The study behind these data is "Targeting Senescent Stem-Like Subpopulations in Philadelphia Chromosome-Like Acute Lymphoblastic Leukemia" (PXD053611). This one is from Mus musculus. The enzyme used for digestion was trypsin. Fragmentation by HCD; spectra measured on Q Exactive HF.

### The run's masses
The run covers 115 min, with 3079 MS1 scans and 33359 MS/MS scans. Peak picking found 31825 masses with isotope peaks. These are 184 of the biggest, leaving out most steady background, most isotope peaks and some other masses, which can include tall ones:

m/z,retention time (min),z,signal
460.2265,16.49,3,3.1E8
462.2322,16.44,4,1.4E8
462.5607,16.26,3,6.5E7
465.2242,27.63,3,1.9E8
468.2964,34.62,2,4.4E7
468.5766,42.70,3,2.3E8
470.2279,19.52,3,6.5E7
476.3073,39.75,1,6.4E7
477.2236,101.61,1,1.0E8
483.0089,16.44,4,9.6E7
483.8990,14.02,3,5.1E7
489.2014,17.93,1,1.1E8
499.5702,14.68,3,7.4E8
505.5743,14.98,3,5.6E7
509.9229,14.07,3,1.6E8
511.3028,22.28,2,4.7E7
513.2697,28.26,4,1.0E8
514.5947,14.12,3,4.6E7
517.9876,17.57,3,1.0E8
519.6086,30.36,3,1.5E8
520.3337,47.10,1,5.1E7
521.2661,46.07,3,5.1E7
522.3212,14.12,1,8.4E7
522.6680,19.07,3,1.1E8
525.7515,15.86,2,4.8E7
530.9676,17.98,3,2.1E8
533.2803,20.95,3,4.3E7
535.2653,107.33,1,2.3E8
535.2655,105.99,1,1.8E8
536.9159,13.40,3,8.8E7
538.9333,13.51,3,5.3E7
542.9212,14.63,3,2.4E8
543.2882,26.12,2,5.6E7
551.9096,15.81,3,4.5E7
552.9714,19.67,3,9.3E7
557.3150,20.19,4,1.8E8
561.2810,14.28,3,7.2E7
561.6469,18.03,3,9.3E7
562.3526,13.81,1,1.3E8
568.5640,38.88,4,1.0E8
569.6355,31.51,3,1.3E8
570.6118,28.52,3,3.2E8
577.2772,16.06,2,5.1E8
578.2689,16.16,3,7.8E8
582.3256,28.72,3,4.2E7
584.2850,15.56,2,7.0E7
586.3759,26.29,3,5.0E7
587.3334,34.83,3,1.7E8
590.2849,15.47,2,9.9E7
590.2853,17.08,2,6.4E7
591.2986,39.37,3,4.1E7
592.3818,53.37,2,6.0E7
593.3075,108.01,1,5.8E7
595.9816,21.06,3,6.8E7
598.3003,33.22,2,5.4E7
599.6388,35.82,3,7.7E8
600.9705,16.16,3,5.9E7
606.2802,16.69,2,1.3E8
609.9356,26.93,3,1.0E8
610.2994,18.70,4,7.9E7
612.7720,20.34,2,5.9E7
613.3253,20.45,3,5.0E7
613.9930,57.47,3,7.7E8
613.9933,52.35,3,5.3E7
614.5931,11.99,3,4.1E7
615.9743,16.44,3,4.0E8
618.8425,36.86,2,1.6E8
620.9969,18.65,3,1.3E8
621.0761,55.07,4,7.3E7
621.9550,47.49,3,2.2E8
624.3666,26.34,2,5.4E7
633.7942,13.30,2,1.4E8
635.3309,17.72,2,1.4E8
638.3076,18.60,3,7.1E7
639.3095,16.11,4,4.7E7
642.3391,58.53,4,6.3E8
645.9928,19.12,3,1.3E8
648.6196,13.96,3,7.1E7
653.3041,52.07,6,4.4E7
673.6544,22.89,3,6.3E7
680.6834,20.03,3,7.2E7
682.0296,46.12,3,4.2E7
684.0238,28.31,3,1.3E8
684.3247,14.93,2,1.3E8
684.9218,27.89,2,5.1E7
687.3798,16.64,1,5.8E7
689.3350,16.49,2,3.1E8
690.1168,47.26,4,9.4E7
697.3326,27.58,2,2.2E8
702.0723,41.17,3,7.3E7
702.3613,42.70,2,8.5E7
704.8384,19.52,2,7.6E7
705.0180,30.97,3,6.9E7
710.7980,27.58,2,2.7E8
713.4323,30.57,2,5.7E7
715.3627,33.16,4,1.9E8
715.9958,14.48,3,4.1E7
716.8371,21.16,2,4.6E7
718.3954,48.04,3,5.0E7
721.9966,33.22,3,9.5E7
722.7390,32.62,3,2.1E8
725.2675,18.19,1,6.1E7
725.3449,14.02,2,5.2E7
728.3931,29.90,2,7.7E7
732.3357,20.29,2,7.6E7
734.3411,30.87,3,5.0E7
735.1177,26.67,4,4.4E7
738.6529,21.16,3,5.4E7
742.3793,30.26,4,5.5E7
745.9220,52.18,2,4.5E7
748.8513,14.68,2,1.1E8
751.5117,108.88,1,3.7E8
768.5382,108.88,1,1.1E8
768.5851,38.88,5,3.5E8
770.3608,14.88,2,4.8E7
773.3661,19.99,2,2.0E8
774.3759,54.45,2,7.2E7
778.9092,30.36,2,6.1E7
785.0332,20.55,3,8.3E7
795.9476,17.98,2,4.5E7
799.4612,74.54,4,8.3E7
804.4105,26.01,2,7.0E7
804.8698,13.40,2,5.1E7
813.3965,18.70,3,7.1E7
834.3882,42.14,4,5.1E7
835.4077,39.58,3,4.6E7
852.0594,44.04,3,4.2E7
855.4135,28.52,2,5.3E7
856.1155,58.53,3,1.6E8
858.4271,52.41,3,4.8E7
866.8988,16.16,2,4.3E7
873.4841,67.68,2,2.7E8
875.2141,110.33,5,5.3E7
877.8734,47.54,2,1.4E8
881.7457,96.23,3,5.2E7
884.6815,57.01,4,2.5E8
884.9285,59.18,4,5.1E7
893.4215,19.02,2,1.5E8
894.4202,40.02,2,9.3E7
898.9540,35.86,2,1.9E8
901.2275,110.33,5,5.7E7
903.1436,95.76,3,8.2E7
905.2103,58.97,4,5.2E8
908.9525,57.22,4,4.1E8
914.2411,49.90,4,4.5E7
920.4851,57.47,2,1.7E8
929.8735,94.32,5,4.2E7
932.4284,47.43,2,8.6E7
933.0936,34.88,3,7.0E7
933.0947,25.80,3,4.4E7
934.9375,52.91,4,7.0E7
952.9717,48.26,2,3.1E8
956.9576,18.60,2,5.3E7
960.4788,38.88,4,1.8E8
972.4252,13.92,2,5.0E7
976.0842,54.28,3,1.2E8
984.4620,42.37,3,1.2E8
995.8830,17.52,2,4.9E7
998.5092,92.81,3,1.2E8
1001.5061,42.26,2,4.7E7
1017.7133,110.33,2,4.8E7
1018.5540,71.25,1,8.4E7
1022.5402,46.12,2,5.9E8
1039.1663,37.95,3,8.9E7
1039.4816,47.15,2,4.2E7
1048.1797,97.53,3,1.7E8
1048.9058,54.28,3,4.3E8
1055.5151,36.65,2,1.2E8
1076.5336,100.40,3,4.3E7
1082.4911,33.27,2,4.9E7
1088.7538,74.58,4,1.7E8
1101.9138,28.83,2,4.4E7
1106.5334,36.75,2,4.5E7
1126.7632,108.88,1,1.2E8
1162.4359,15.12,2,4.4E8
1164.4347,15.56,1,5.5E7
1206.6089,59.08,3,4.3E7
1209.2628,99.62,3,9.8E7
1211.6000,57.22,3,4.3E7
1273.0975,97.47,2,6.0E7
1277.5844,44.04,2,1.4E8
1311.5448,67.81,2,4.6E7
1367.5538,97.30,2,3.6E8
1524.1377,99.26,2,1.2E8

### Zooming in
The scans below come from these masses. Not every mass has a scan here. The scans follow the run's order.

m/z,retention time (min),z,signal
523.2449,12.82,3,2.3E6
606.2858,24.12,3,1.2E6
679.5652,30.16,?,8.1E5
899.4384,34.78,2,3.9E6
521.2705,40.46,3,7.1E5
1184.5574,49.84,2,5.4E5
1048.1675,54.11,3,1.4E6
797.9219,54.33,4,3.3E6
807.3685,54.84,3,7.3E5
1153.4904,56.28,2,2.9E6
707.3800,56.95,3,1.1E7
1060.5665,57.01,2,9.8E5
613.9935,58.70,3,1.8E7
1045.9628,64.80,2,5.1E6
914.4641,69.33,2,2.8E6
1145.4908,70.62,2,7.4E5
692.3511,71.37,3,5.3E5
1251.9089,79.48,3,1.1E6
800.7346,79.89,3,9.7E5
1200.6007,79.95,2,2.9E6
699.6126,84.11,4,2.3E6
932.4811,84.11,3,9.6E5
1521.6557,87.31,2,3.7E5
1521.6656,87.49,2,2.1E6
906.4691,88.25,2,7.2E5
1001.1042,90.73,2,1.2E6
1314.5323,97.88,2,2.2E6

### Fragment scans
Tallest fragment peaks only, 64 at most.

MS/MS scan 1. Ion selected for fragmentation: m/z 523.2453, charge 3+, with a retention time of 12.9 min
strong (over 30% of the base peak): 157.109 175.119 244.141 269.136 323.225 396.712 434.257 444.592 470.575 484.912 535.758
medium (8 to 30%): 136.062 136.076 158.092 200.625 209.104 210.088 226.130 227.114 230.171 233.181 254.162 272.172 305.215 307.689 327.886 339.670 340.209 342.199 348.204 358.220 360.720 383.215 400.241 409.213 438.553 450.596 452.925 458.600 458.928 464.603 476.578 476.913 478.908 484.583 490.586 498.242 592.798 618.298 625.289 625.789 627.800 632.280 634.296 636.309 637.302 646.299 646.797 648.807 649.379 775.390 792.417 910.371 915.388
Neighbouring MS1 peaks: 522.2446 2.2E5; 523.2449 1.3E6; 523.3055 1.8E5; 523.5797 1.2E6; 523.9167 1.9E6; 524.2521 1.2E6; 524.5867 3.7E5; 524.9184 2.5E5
Proposed sequence: [TMTpro]-ERSDYDRS[Phospho]R
Assignment confidence: firm, 99%
Marked peaks: immonium Y (136.076) | y1-H2O (157.109) | y1-NH3 (158.092) | y1 (175.119) | y3-H3PO4^2 (200.625) | y2-H3PO4 (244.141) | cleaved tag (305.215) | y5-H3PO4^2 (339.670) | b4^2 (396.712) | y3-H3PO4 (400.241) | b1 (434.257) | p-H3PO4^3 (490.586) | b6^2 (535.758) | b4-NH3 (775.390) | b4 (792.417)

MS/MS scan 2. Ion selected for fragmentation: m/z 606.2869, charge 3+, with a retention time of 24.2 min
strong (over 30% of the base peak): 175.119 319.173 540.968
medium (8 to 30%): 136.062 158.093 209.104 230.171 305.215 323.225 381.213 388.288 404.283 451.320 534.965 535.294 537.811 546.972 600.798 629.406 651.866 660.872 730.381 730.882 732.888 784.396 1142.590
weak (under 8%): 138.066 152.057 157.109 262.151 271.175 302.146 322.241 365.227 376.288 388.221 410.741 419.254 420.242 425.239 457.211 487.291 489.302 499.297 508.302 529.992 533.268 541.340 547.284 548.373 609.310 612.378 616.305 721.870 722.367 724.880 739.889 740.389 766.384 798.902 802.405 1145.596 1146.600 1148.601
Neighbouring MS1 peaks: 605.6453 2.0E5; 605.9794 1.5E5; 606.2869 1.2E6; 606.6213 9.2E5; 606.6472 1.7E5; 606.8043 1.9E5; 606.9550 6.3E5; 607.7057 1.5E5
Proposed sequence: [TMTpro]-VHAS[Phospho]RPAS[Phospho]LDSGR
Assignment confidence: firm, 99%
Marked peaks: y1-H2O (157.109) | y1-NH3 (158.093) | y1 (175.119) | b2^2 (271.175) | y3-NH3 (302.146) | cleaved tag (305.215) | y3 (319.173) | a1 (376.288) | b1 (404.283) | b5-H3PO4^2 (419.254) | b2 (541.340) | y5 (547.284) | b3 (612.378) | y6-H3PO4 (616.305) | y8-H3PO4 (784.396)

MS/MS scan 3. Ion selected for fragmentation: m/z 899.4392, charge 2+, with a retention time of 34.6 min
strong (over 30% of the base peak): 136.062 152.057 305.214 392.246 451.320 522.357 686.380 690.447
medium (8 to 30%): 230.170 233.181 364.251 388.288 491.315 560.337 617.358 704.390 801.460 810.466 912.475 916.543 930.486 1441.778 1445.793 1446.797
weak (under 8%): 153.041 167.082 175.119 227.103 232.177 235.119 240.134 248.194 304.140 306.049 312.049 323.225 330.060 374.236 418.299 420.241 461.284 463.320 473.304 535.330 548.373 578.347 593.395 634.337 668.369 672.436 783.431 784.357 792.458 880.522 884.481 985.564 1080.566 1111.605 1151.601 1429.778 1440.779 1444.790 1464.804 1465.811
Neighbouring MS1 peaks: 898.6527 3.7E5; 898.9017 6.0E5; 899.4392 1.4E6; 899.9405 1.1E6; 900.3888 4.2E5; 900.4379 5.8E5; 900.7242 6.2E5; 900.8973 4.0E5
Proposed sequence: [TMTpro]-SVS[Phospho]GS[Phospho]PEPAAK[TMTpro]
Assignment confidence: firm, 99%
Marked peaks: PAA internal (240.134) | cleaved tag (305.214) | a1 (364.251) | b1 (392.246) | y1 (451.320) | a2 (463.320) | b2-H2O (473.304) | b2 (491.315) | y2 (522.357) | b3-H3PO4 (560.337) | y3 (593.395) | b4-H3PO4 (617.358) | y4-H2O (672.436) | y4 (690.447) | b5-H3PO4 (784.357) | y6 (916.543) | y7-H3PO4 (985.564)

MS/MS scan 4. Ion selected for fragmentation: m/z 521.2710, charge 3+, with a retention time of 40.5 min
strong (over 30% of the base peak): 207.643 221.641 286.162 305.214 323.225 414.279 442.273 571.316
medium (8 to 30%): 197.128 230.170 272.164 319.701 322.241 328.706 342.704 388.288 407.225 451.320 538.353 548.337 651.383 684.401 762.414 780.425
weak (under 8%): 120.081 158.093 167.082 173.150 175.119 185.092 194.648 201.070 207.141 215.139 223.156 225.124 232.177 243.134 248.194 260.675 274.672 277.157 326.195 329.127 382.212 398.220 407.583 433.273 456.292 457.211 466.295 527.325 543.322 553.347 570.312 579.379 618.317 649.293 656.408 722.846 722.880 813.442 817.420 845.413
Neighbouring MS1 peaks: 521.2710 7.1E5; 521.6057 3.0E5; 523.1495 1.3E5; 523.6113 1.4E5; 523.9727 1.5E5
Proposed sequence: [TMTpro]-HELEMS[Phospho]K[TMTpro]
Assignment confidence: firm, 99%
Marked peaks: EL-CO internal (215.139) | b1^2 (221.641) | EL-H2O internal (225.124) | EL internal (243.134) | y2-H3PO4^2 (260.675) | b2-H2O^2 (277.157) | b2^2 (286.162) | cleaved tag (305.214) | y3-H3PO4^2 (326.195) | b3^2 (342.704) | b4-H2O^2 (398.220) | b4^2 (407.225) | a1 (414.279) | b1 (442.273) | y1 (451.320) | a2 (543.322) | b2 (571.316) | y2 (618.317) | y3-H3PO4 (651.383) | a3 (656.408) | b3 (684.401) | y4-H3PO4 (780.425) | b4 (813.442)

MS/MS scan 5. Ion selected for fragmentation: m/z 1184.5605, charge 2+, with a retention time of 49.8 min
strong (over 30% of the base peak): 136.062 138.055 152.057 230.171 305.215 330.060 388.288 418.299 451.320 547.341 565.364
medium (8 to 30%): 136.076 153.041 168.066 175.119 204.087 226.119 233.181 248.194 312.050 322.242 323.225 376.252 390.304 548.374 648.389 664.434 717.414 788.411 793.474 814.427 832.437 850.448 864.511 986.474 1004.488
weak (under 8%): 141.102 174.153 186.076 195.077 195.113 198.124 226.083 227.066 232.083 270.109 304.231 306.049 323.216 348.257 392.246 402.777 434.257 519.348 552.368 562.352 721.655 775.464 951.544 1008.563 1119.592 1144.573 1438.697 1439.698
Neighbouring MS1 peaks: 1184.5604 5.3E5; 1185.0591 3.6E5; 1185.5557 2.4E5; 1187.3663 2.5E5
Proposed sequence: [TMTpro]-LETS[Phospho]DGDEEGSAEVNK[TMTpro]
Assignment confidence: firm, 98%
Marked peaks: cleaved tag (305.215) | a1 (390.304) | b1 (418.299) | y1 (451.320) | a2 (519.348) | b2 (547.341) | y2 (565.364) | b3 (648.389) | y3 (664.434) | b4-H3PO4 (717.414) | y4-H2O (775.464) | y4 (793.474) | b5-H3PO4 (832.437) | y5 (864.511) | y6 (951.544) | b7-H3PO4 (1004.488) | y7 (1008.563) | y8-H2O (1119.592) | y11 (1438.697) | y11 isotope (1439.698)

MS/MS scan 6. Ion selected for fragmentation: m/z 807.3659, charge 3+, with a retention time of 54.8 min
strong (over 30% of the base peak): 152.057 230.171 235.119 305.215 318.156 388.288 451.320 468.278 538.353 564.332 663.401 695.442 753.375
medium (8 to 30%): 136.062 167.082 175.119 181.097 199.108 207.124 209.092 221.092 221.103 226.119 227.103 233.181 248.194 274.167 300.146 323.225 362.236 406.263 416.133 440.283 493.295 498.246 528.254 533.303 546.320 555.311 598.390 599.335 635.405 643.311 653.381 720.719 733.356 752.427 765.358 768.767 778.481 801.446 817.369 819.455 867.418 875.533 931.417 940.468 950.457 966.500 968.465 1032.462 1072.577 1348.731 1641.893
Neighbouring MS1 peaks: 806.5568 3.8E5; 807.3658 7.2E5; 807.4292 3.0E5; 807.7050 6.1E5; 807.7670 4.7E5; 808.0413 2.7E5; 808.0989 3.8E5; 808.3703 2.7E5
Proposed sequence: [TMTpro]-YSM[Oxidation]DNTPHT[Phospho]PT[Phospho]PFK[TMTpro]
Assignment confidence: good, 95%
Marked peaks: cleaved tag (305.215) | PHT[Phospho] internal (416.133) | a1 (440.283) | y1 (451.320) | b1 (468.278) | b2 (555.311) | y2 (598.390) | y3 (695.442) | y10-H3PO4^2 (753.375) | y4-H3PO4 (778.481) | b4 (817.369) | b5-CH4SO (867.418) | y5-H3PO4 (875.533) | b5 (931.417) | b6-CH4SO (968.465) | b6 (1032.462)

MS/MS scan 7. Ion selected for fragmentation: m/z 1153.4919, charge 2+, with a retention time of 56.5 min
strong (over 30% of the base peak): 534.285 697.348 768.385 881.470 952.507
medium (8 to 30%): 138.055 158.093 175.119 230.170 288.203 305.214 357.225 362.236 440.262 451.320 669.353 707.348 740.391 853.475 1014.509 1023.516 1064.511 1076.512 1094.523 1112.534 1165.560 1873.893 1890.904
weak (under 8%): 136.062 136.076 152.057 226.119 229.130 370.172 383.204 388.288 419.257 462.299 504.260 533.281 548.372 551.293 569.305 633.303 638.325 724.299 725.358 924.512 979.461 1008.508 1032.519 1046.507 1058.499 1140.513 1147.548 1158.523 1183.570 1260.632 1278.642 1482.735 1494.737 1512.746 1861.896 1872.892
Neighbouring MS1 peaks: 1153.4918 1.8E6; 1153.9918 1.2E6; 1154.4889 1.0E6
Proposed sequence: [TMTpro]-GGDYALAPGS[Phospho]QSSEM[Oxidation]S[Phospho]LR
Assignment confidence: tentative, 45%
Alternative assignments: [TMTpro]-GGDYALAPGSQSS[Phospho]EM[Oxidation]S[Phospho]LR (speculative, 30%); [TMTpro]-GGDYALAPGSQS[Phospho]SEM[Oxidation]S[Phospho]LR (speculative, 25%)
Too few site-determining ions to place the modification firmly.
Marked peaks (best match): immonium Y (136.076) | y1-NH3 (158.093) | y1 (175.119) | APG internal (226.119) | y2 (288.203) | cleaved tag (305.214) | y3-H3PO4 (357.225) | b1 (362.236) | b2 (419.257) | y4-H3PO4 (504.260) | b3 (534.285) | y5-H3PO4 (633.303) | a4 (669.353) | b4 (697.348) | a5 (740.391) | b5 (768.385) | a6 (853.475) | b6 (881.470) | a7 (924.512) | b7 (952.507)

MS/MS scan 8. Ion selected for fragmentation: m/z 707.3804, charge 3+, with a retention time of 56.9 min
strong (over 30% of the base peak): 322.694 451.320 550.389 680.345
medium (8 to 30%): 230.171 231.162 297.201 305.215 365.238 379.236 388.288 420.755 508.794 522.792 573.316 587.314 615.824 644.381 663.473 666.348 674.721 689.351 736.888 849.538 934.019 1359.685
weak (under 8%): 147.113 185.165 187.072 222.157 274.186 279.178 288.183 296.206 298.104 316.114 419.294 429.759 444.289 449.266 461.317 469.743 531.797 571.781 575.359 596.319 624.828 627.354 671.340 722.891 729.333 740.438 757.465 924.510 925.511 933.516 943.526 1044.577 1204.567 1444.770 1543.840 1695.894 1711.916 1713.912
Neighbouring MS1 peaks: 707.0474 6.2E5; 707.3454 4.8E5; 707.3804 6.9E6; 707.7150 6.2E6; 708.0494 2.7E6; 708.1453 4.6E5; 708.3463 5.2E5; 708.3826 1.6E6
Proposed sequence: [TMTpro]-RNS[Phospho]LTGEEGELVK[TMTpro]
Assignment confidence: firm, 99%
Marked peaks: GE internal (187.072) | b1^2 (231.162) | b2-H2O^2 (279.178) | b2^2 (288.183) | GEE-H2O internal (298.104) | cleaved tag (305.215) | GEE internal (316.114) | b3-H3PO4^2 (322.694) | b4-H3PO4^2 (379.236) | b5-H3PO4^2 (429.759) | y1 (451.320) | b1 (461.317) | b5-H2O^2 (469.743) | b7-H3PO4^2 (522.792) | y2 (550.389) | b7^2 (571.781) | b2 (575.359) | b8-H3PO4^2 (587.314) | b9-H3PO4^2 (615.824) | b3-H3PO4 (644.381) | y3 (663.473) | p-H3PO4^3 (674.721) | b10-H3PO4^2 (680.345) | b10^2 (729.333) | b11-H3PO4^2 (736.888) | b4-H3PO4 (757.465) | y5 (849.538) | b7-H3PO4 (1044.577) | b10-H3PO4 (1359.685)

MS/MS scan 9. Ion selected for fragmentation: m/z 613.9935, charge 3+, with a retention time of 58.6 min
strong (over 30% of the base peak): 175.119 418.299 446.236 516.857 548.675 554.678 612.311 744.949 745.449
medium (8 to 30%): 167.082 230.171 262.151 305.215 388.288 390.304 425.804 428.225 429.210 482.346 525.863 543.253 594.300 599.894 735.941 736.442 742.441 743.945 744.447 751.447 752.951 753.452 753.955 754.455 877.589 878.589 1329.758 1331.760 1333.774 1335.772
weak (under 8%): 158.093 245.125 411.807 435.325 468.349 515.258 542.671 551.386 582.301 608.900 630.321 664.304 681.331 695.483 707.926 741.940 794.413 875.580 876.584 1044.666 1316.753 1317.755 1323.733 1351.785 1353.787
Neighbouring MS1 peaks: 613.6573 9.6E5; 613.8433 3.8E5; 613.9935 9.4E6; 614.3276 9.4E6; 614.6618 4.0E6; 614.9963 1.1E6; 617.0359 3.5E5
Proposed sequence: [TMTpro]-LK[TMTpro]LS[Phospho]PS[Phospho]PSSR
Assignment confidence: firm, 99%
Marked peaks: y1-NH3 (158.093) | y1 (175.119) | y2-NH3 (245.125) | y2 (262.151) | cleaved tag (305.215) | a1 (390.304) | b1 (418.299) | b2^2 (425.804) | y4-H2O (428.225) | y4-NH3 (429.210) | y4 (446.236) | b3^2 (482.346) | y5-H3PO4 (515.258) | b4-H3PO4^2 (516.857) | y6-H3PO4 (612.311)

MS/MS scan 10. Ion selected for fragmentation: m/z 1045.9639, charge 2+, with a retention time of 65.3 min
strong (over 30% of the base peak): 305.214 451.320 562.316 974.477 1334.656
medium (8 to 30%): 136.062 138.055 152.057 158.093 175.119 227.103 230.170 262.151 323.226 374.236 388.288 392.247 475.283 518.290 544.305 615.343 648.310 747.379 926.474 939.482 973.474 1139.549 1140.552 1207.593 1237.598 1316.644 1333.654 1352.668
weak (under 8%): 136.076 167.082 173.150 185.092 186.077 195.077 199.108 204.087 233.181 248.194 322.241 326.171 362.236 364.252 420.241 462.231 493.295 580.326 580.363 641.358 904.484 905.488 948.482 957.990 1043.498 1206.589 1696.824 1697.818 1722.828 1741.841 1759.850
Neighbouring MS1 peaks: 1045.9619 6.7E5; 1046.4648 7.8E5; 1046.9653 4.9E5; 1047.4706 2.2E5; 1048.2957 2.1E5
Proposed sequence: [TMTpro]-STS[Phospho]PPPS[Phospho]PEVWAESR
Assignment confidence: firm, 98%
Marked peaks: y1-NH3 (158.093) | y1 (175.119) | y2 (262.151) | cleaved tag (305.214) | PEV internal (326.171) | a1 (364.252) | b1 (392.247) | y4 (462.231) | b2-H2O (475.283) | b2 (493.295) | b3-H3PO4 (562.316) | y5 (648.310) | y6 (747.379) | y8 (973.474) | y10-H3PO4 (1139.549) | y12-H3PO4 (1333.654)

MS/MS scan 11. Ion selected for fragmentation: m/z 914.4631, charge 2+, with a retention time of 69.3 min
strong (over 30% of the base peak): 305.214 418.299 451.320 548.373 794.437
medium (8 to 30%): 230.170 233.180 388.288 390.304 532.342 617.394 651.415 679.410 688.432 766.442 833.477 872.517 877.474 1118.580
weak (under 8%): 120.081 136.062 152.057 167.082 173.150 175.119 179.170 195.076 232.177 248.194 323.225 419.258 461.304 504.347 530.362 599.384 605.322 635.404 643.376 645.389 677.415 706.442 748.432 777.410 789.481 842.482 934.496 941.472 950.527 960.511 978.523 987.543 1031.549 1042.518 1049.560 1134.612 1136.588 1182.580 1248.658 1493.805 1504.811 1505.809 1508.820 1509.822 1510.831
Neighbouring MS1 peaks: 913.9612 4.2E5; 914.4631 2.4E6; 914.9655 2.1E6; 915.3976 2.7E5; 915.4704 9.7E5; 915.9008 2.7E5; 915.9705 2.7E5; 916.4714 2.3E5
Proposed sequence: [TMTpro]-LNFDM[Oxidation]TAS[Phospho]PK[TMTpro]
Assignment confidence: fair, 70%
Alternative assignments: [TMTpro]-LNFDM[Oxidation]T[Phospho]ASPK[TMTpro] (speculative, 30%)
Too few site-determining ions to place the modification firmly.
Marked peaks (best match): immonium F (120.081) | cleaved tag (305.214) | a1 (390.304) | b1 (418.299) | y1 (451.320) | a2 (504.347) | y2-H2O (530.362) | b2 (532.342) | y2 (548.373) | y3-H3PO4 (617.394) | a3 (651.415) | b3 (679.410) | y4-H3PO4 (688.432) | a4 (766.442) | b4-NH3 (777.410) | y5-H3PO4 (789.481) | b4 (794.437) | b5-CH4SO (877.474) | b5 (941.472) | b6-CH4SO (978.523) | b6 (1042.518) | b7-CH4SO (1049.560) | b8-H3PO4 (1182.580)

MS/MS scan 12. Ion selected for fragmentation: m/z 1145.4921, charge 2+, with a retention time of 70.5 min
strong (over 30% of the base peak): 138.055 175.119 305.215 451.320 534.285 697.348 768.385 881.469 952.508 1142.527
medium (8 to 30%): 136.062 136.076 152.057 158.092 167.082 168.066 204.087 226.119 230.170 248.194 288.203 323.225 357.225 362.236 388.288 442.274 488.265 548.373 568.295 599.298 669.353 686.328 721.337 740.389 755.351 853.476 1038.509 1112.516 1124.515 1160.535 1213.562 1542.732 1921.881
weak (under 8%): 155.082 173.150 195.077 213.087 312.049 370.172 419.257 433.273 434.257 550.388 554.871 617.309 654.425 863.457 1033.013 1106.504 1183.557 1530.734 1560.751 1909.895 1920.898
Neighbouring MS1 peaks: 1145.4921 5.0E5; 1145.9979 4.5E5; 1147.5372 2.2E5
Proposed sequence: [TMTpro]-GGDYALAPGS[Phospho]QSSEMS[Phospho]LR
Assignment confidence: tentative, 50%
Alternative assignments: [TMTpro]-GGDYALAPGSQSS[Phospho]EMS[Phospho]LR (speculative, 25%); [TMTpro]-GGDYALAPGSQS[Phospho]SEMS[Phospho]LR (speculative, 20%)
Too few site-determining ions to place the modification firmly.
Marked peaks (best match): immonium Y (136.076) | PG internal (155.082) | y1-NH3 (158.092) | y1 (175.119) | APG internal (226.119) | y2 (288.203) | cleaved tag (305.215) | y3-H3PO4 (357.225) | b1 (362.236) | b2 (419.257) | y4-H3PO4 (488.265) | b3 (534.285) | y5-H3PO4 (617.309) | a4 (669.353) | b4 (697.348) | a5 (740.389) | b5 (768.385) | a6 (853.476) | b6-H2O (863.457) | b6 (881.469) | b7 (952.508)

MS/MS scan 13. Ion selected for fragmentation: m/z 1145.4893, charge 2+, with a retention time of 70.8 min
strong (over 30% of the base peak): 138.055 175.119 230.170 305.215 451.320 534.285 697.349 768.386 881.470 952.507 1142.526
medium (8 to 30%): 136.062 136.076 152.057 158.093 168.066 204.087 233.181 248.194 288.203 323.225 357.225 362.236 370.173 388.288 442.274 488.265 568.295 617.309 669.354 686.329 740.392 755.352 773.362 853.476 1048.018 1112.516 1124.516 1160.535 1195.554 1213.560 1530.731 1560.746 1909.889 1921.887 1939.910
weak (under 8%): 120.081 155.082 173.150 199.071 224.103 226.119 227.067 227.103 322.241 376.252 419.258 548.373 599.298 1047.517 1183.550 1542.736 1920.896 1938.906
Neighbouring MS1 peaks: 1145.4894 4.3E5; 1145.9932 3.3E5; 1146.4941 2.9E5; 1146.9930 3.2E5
Proposed sequence: [TMTpro]-GGDYALAPGS[Phospho]QSSEMS[Phospho]LR
Assignment confidence: tentative, 45%
Alternative assignments: [TMTpro]-GGDYALAPGSQSS[Phospho]EMS[Phospho]LR (speculative, 30%); [TMTpro]-GGDYALAPGSQS[Phospho]SEMS[Phospho]LR (speculative, 25%)
Too few site-determining ions to place the modification firmly.
Marked peaks (best match): immonium Y (136.076) | PG internal (155.082) | y1-NH3 (158.093) | y1 (175.119) | APG internal (226.119) | y2 (288.203) | cleaved tag (305.215) | y3-H3PO4 (357.225) | b1 (362.236) | b2 (419.258) | y4-H3PO4 (488.265) | b3 (534.285) | y5-H3PO4 (617.309) | a4 (669.354) | b4 (697.349) | a5 (740.392) | b5 (768.386) | a6 (853.476) | b6 (881.470) | b7 (952.507)

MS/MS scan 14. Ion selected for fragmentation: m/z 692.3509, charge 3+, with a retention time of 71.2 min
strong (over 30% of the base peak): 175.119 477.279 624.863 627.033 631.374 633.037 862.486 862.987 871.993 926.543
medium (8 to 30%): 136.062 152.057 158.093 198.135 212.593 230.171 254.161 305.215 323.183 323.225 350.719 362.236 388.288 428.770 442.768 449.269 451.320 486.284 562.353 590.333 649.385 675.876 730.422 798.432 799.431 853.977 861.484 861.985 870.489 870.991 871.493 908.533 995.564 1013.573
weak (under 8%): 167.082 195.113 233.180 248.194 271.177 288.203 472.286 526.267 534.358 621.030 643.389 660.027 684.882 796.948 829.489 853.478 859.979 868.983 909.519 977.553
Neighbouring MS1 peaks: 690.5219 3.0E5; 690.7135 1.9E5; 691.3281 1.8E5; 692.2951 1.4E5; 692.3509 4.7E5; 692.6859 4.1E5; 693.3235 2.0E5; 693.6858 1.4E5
Proposed sequence: [TMTpro]-GSLS[Phospho]PRS[Phospho]PVSNLQLR
Assignment confidence: firm, 99%
Marked peaks: y1-NH3 (158.093) | y1 (175.119) | PR internal (254.161) | y2-NH3 (271.177) | y2 (288.203) | cleaved tag (305.215) | b1 (362.236) | b6-H3PO4^2 (442.768) | b2 (449.269) | b7-H3PO4^2 (526.267) | a3 (534.358) | b3 (562.353) | y11-H3PO4^2 (624.863) | b4-H3PO4 (631.374) | y5 (643.389) | y6 (730.422) | y7 (829.489) | y8-H2O (908.533) | y8-NH3 (909.519) | y8 (926.543) | y9-H3PO4 (995.564)

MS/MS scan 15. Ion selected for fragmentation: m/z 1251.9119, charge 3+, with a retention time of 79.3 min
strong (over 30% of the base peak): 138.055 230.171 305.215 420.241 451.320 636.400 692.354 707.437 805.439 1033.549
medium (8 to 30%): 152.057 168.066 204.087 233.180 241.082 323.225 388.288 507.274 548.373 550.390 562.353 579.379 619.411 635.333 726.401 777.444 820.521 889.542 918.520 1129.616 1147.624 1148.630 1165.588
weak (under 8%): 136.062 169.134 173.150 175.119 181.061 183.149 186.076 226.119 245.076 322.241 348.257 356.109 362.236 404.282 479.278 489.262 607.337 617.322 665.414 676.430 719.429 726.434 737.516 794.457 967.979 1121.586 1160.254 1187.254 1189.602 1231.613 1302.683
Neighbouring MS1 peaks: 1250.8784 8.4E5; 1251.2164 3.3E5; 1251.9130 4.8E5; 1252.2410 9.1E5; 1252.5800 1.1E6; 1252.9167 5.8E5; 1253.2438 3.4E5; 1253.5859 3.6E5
Proposed sequence: [TMTpro]-DSQGLLDSS[Phospho]LM[Oxidation]ASGTASRSEDEES[Phospho]LAGQK[TMTpro]
Assignment confidence: speculative, 30%
Alternative assignments: [TMTpro]-DSQGLLDS[Phospho]SLM[Oxidation]ASGTASRSEDEES[Phospho]LAGQK[TMTpro] (speculative, 15%); [TMTpro]-DSQGLLDSSLM[Oxidation]ASGTASRS[Phospho]EDEES[Phospho]LAGQK[TMTpro] (speculative, 15%); [TMTpro]-DSQGLLDSSLM[Oxidation]ASGTAS[Phospho]RSEDEES[Phospho]LAGQK[TMTpro] (speculative, 15%)
Too few site-determining ions to place the modification firmly.
Marked peaks (best match): ED internal (245.076) | cleaved tag (305.215) | b1 (420.241) | y1 (451.320) | a2 (479.278) | b2-H2O (489.262) | b2 (507.274) | y2-NH3 (562.353) | y2 (579.379) | a3 (607.337) | b3-H2O (617.322) | b3 (635.333) | y3 (636.400) | b4 (692.354) | y4 (707.437) | a5 (777.444) | b5 (805.439) | y5 (820.521) | y6-H3PO4 (889.542) | b6 (918.520) | b7 (1033.549) | y8-H3PO4 (1147.624) | y8-H3PO4 isotope (1148.630) | b9-H3PO4 (1189.602) | b10-H3PO4 (1302.683)

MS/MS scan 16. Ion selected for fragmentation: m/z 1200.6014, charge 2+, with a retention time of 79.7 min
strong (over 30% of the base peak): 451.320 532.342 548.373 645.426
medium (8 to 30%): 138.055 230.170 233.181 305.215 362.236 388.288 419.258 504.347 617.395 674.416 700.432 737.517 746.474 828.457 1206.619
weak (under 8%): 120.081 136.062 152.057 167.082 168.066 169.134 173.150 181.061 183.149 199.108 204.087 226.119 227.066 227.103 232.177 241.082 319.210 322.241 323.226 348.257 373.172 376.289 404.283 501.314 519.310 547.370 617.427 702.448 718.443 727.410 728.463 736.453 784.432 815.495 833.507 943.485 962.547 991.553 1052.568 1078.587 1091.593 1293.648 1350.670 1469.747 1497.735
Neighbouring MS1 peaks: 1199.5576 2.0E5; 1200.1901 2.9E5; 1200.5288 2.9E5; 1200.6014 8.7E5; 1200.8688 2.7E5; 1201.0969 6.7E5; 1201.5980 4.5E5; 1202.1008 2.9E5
Proposed sequence: [TMTpro]-GGLLTSEEDSGFSTS[Phospho]PK[TMTpro]
Assignment confidence: fair, 75%
Alternative assignments: [TMTpro]-GGLLTSEEDSGFS[Phospho]TSPK[TMTpro] (speculative, 20%)
Too few site-determining ions to place the modification firmly.
Marked peaks (best match): immonium F (120.081) | cleaved tag (305.215) | b1 (362.236) | b2 (419.258) | y1 (451.320) | a3 (504.347) | b3 (532.342) | y2 (548.373) | y3-H3PO4 (617.395) | a4 (617.427) | b4 (645.426) | y4-H3PO4 (718.443) | b5-H2O (728.463) | b5 (746.474) | b6-H2O (815.495) | b6 (833.507) | b7 (962.547) | b8 (1091.593) | b9 (1206.619) | b10 (1293.648) | b11 (1350.670) | a12 (1469.747) | b12 (1497.735)

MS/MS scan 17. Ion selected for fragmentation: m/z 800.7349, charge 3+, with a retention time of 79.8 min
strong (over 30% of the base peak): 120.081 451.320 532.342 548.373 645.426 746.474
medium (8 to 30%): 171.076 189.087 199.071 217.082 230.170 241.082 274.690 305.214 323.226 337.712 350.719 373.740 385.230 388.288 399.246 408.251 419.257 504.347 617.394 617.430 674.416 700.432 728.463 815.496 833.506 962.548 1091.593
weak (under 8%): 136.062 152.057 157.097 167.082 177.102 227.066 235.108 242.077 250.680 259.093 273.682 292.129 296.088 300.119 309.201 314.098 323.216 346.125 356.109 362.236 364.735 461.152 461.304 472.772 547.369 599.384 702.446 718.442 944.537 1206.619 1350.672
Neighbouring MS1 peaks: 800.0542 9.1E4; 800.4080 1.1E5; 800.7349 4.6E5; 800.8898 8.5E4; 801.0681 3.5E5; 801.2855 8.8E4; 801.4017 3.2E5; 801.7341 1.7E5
Proposed sequence: [TMTpro]-GGLLTSEEDSGFSTS[Phospho]PK[TMTpro]
Assignment confidence: firm, 98%
Marked peaks: immonium F (120.081) | TS-H2O internal (171.076) | TS internal (189.087) | SE-H2O internal (199.071) | SE internal (217.082) | FS internal (235.108) | EE-H2O internal (241.082) | EE internal (259.093) | y2^2 (274.690) | SGF internal (292.129) | cleaved tag (305.214) | y3-H3PO4^2 (309.201) | SEE internal (346.125) | b1 (362.236) | b2 (419.257) | y1 (451.320) | SEED internal (461.152) | a3 (504.347) | b3 (532.342) | y2 (548.373) | y3-H3PO4 (617.394) | a4 (617.430) | b4 (645.426) | y4-H3PO4 (718.442) | b5-H2O (728.463) | b5 (746.474) | b6-H2O (815.496) | b6 (833.506) | b7-H2O (944.537) | b7 (962.548) | b8 (1091.593) | b9 (1206.619) | b11 (1350.672)

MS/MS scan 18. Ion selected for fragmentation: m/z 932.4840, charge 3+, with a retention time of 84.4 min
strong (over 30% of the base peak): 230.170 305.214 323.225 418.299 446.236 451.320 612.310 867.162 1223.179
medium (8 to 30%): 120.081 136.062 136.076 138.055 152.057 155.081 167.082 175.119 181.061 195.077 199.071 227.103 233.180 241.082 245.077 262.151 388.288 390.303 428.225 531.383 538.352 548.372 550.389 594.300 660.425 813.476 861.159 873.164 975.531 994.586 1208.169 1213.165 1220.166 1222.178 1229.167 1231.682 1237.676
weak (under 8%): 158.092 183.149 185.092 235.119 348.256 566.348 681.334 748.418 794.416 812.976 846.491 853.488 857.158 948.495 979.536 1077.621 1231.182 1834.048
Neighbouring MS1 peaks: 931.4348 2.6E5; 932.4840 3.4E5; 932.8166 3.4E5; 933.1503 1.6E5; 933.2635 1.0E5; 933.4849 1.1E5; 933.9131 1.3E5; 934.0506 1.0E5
Against scan 9, the neutral mass is about 955.47 Da heavier. Recurring here: that scan's b1, y1, y2 and y4.
Proposed sequence: [TMTpro]-LLEGEEERLK[TMTpro]LS[Phospho]PS[Phospho]PSSR
Assignment confidence: firm, 99%
Marked peaks: y1-NH3 (158.092) | y1 (175.119) | y2 (262.151) | cleaved tag (305.214) | a1 (390.303) | b1 (418.299) | y4-H2O (428.225) | y4 (446.236) | b2 (531.383) | y6-H3PO4 (612.310) | b3 (660.425) | b5 (846.491) | b6 (975.531) | b12-H3PO4^2 (994.586)

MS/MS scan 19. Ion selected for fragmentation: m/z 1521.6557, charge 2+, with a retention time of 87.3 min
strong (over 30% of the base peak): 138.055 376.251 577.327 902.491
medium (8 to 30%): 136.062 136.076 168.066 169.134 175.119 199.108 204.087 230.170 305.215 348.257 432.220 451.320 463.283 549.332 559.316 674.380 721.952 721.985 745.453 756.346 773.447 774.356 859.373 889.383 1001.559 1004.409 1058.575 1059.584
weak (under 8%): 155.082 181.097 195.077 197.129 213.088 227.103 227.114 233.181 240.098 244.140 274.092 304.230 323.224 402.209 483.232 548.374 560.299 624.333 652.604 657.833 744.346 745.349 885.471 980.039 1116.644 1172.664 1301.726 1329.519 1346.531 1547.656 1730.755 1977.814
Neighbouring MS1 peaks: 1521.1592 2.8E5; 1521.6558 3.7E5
Proposed sequence: [+304.2071]-ASNPVEVGIQVT[+79.9663]PEDDDC[+58.0055]LSTSS[+79.9663]R selected as M+1
Assignment confidence: tentative, 55%
Alternative assignments: [+304.2071]-ASNPVEVGIQVTPEDDDC[+58.0055]LS[+79.9663]TSS[+79.9663]R selected as M+1 (speculative, 20%)
Too few site-determining ions to place the modification firmly.
Marked peaks (best match): PV-CO internal (169.134) | y1 (175.119) | PV internal (197.129) | PE-CO internal (199.108) | PE internal (227.103) | y2-H3PO4 (244.140) | cleaved tag (305.215) | a1 (348.257) | b1 (376.251) | y4-H3PO4 (432.220) | b2 (463.283) | a3 (549.332) | b3-H2O (559.316) | b3-NH3 (560.299) | b3 (577.327) | b4 (674.380) | a5 (745.453) | b5 (773.447) | b6-NH3 (885.471) | b6 (902.491) | b7 (1001.559) | b8 (1058.575) | b8 isotope (1059.584)

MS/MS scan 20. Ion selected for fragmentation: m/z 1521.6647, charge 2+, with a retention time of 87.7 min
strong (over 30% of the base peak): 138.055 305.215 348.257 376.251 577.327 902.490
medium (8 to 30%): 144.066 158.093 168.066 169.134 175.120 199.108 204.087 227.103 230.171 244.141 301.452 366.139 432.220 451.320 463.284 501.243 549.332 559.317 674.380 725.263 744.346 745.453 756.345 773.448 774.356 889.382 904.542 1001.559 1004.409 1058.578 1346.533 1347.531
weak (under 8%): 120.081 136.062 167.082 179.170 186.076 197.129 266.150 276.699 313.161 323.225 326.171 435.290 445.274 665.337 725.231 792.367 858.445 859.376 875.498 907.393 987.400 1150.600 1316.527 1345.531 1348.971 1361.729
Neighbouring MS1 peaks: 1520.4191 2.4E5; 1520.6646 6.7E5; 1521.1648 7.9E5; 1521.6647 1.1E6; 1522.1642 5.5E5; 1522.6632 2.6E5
Proposed sequence: [+304.2071]-ASNPVEVGIQVT[+79.9663]PEDDDC[+58.0055]LSTSS[+79.9663]R selected as M+1
Assignment confidence: tentative, 50%
Alternative assignments: [+304.2071]-ASNPVEVGIQVTPEDDDC[+58.0055]LS[+79.9663]TSS[+79.9663]R selected as M+1 (speculative, 25%)
Too few site-determining ions to place the modification firmly.
Marked peaks (best match): y1-NH3 (158.093) | PV-CO internal (169.134) | y1 (175.120) | PV internal (197.129) | PE-CO internal (199.108) | PE internal (227.103) | y2-H3PO4 (244.141) | cleaved tag (305.215) | PVE internal (326.171) | a1 (348.257) | b1 (376.251) | y4-H3PO4 (432.220) | a2 (435.290) | b2-H2O (445.274) | b2 (463.284) | a3 (549.332) | b3-H2O (559.317) | b3 (577.327) | b4 (674.380) | a5 (745.453) | b5 (773.448) | b6 (902.490) | b7 (1001.559) | b8 (1058.578)

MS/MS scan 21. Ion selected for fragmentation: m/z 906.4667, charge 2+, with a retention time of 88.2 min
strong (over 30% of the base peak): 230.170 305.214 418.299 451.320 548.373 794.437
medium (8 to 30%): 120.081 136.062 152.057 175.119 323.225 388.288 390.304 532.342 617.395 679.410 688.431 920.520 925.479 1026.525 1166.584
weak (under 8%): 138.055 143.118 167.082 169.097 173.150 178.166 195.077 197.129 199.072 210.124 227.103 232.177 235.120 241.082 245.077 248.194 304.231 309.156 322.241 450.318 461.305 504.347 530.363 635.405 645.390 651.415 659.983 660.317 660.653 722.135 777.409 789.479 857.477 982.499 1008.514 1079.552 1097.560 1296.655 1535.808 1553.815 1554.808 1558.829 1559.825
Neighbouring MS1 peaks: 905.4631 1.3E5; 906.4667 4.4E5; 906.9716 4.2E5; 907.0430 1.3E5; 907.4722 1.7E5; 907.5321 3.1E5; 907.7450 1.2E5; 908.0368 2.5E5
Proposed sequence: [TMTpro]-LNFDMTAS[Phospho]PK[TMTpro]
Assignment confidence: firm, 99%
Marked peaks: immonium F (120.081) | cleaved tag (305.214) | a1 (390.304) | b1 (418.299) | y1 (451.320) | a2 (504.347) | y2-H2O (530.363) | b2 (532.342) | y2 (548.373) | y3-H3PO4 (617.395) | a3 (651.415) | b3 (679.410) | y4-H3PO4 (688.431) | b4-NH3 (777.409) | y5-H3PO4 (789.479) | b4 (794.437) | p-H3PO4^2 (857.477) | y6-H3PO4 (920.520) | b5 (925.479) | b6-H2O (1008.514) | b6 (1026.525) | b7-H2O (1079.552) | b7 (1097.560) | b8-H3PO4 (1166.584) | y9-H3PO4 (1296.655)

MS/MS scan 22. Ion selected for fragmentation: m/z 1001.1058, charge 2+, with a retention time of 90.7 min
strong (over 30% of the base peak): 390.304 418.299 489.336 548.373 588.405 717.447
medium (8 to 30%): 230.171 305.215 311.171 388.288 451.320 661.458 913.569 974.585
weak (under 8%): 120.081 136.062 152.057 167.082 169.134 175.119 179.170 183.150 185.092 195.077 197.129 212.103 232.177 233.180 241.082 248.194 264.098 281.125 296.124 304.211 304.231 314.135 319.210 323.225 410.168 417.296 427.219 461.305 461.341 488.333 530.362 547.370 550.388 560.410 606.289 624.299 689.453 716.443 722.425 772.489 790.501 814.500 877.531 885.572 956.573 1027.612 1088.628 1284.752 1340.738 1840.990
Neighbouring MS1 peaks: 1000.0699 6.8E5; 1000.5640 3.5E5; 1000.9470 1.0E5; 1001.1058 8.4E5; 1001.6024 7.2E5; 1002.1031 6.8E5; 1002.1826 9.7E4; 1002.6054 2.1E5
Proposed sequence: [TMTpro]-IAVEPVNPSELPK[TMTpro]
Assignment confidence: good, 90%
Marked peaks: PS-H2O internal (167.082) | PV-CO internal (169.134) | PS internal (185.092) | PV internal (197.129) | NP internal (212.103) | PSE-H2O internal (296.124) | cleaved tag (305.215) | PVN internal (311.171) | PSE internal (314.135) | a1 (390.304) | b1 (418.299) | PSEL internal (427.219) | y1 (451.320) | a2 (461.341) | b2 (489.336) | y2-H2O (530.362) | y2 (548.373) | a3 (560.410) | b3 (588.405) | PVNPSE internal (624.299) | y3 (661.458) | a4 (689.453) | b4 (717.447) | y4-H2O (772.489) | y4 (790.501) | b5 (814.500) | y5 (877.531) | a6 (885.572) | b6 (913.569) | y6-H2O (956.573) | y6 (974.585) | b7 (1027.612) | y7 (1088.628) | y9 (1284.752) | b10 (1340.738)

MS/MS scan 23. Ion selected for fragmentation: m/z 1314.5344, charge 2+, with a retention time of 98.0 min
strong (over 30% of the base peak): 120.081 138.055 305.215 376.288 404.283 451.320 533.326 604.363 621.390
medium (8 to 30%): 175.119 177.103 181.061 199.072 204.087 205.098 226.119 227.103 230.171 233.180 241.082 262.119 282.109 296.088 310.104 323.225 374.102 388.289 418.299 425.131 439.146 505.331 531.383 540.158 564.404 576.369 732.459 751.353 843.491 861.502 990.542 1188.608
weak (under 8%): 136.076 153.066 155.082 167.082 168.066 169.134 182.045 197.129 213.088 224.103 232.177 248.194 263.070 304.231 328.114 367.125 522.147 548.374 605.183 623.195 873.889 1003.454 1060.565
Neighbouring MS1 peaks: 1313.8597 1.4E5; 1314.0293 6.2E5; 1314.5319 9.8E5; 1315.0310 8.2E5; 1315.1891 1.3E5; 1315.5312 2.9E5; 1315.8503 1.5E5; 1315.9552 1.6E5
Proposed sequence: no reliable match

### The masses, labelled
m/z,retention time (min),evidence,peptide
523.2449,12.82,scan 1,[TMTpro]-ERSDYDRS[Phospho]R
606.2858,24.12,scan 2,[TMTpro]-VHAS[Phospho]RPAS[Phospho]LDSGR
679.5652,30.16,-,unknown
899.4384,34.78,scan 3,[TMTpro]-SVS[Phospho]GS[Phospho]PEPAAK[TMTpro]
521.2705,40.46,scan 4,[TMTpro]-HELEMS[Phospho]K[TMTpro]
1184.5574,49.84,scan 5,[TMTpro]-LETS[Phospho]DGDEEGSAEVNK[TMTpro]
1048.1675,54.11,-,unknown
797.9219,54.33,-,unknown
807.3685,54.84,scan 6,[TMTpro]-YSM[Oxidation]DNTPHT[Phospho]PT[Phospho]PFK[TMTpro]
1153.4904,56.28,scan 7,[TMTpro]-GGDYALAPGS[Phospho]QSSEM[Oxidation]S[Phospho]LR (site uncertain)
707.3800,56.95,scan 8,[TMTpro]-RNS[Phospho]LTGEEGELVK[TMTpro]
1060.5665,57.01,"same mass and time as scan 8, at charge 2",[TMTpro]-RNS[Phospho]LTGEEGELVK[TMTpro]
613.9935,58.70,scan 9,[TMTpro]-LK[TMTpro]LS[Phospho]PS[Phospho]PSSR
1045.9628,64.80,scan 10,[TMTpro]-STS[Phospho]PPPS[Phospho]PEVWAESR
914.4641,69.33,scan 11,[TMTpro]-LNFDM[Oxidation]TAS[Phospho]PK[TMTpro] (site uncertain)
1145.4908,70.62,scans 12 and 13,[TMTpro]-GGDYALAPGS[Phospho]QSSEMS[Phospho]LR (site uncertain)
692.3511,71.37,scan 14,[TMTpro]-GSLS[Phospho]PRS[Phospho]PVSNLQLR
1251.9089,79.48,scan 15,[TMTpro]-DSQGLLDSS[Phospho]LM[Oxidation]ASGTASRSEDEES[Phospho]LAGQK[TMTpro] (only a guess)
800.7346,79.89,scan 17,[TMTpro]-GGLLTSEEDSGFSTS[Phospho]PK[TMTpro]
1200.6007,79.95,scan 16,[TMTpro]-GGLLTSEEDSGFSTS[Phospho]PK[TMTpro] (site uncertain)
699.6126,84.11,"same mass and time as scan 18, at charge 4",[TMTpro]-LLEGEEERLK[TMTpro]LS[Phospho]PS[Phospho]PSSR
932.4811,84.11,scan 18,[TMTpro]-LLEGEEERLK[TMTpro]LS[Phospho]PS[Phospho]PSSR
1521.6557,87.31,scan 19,[+304.2071]-ASNPVEVGIQVT[+79.9663]PEDDDC[+58.0055]LSTSS[+79.9663]R selected as M+1 (uncertain)
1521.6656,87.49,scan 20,[+304.2071]-ASNPVEVGIQVT[+79.9663]PEDDDC[+58.0055]LSTSS[+79.9663]R selected as M+1 (uncertain)
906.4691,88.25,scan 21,[TMTpro]-LNFDMTAS[Phospho]PK[TMTpro]
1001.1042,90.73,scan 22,[TMTpro]-IAVEPVNPSELPK[TMTpro]
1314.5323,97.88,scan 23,unknown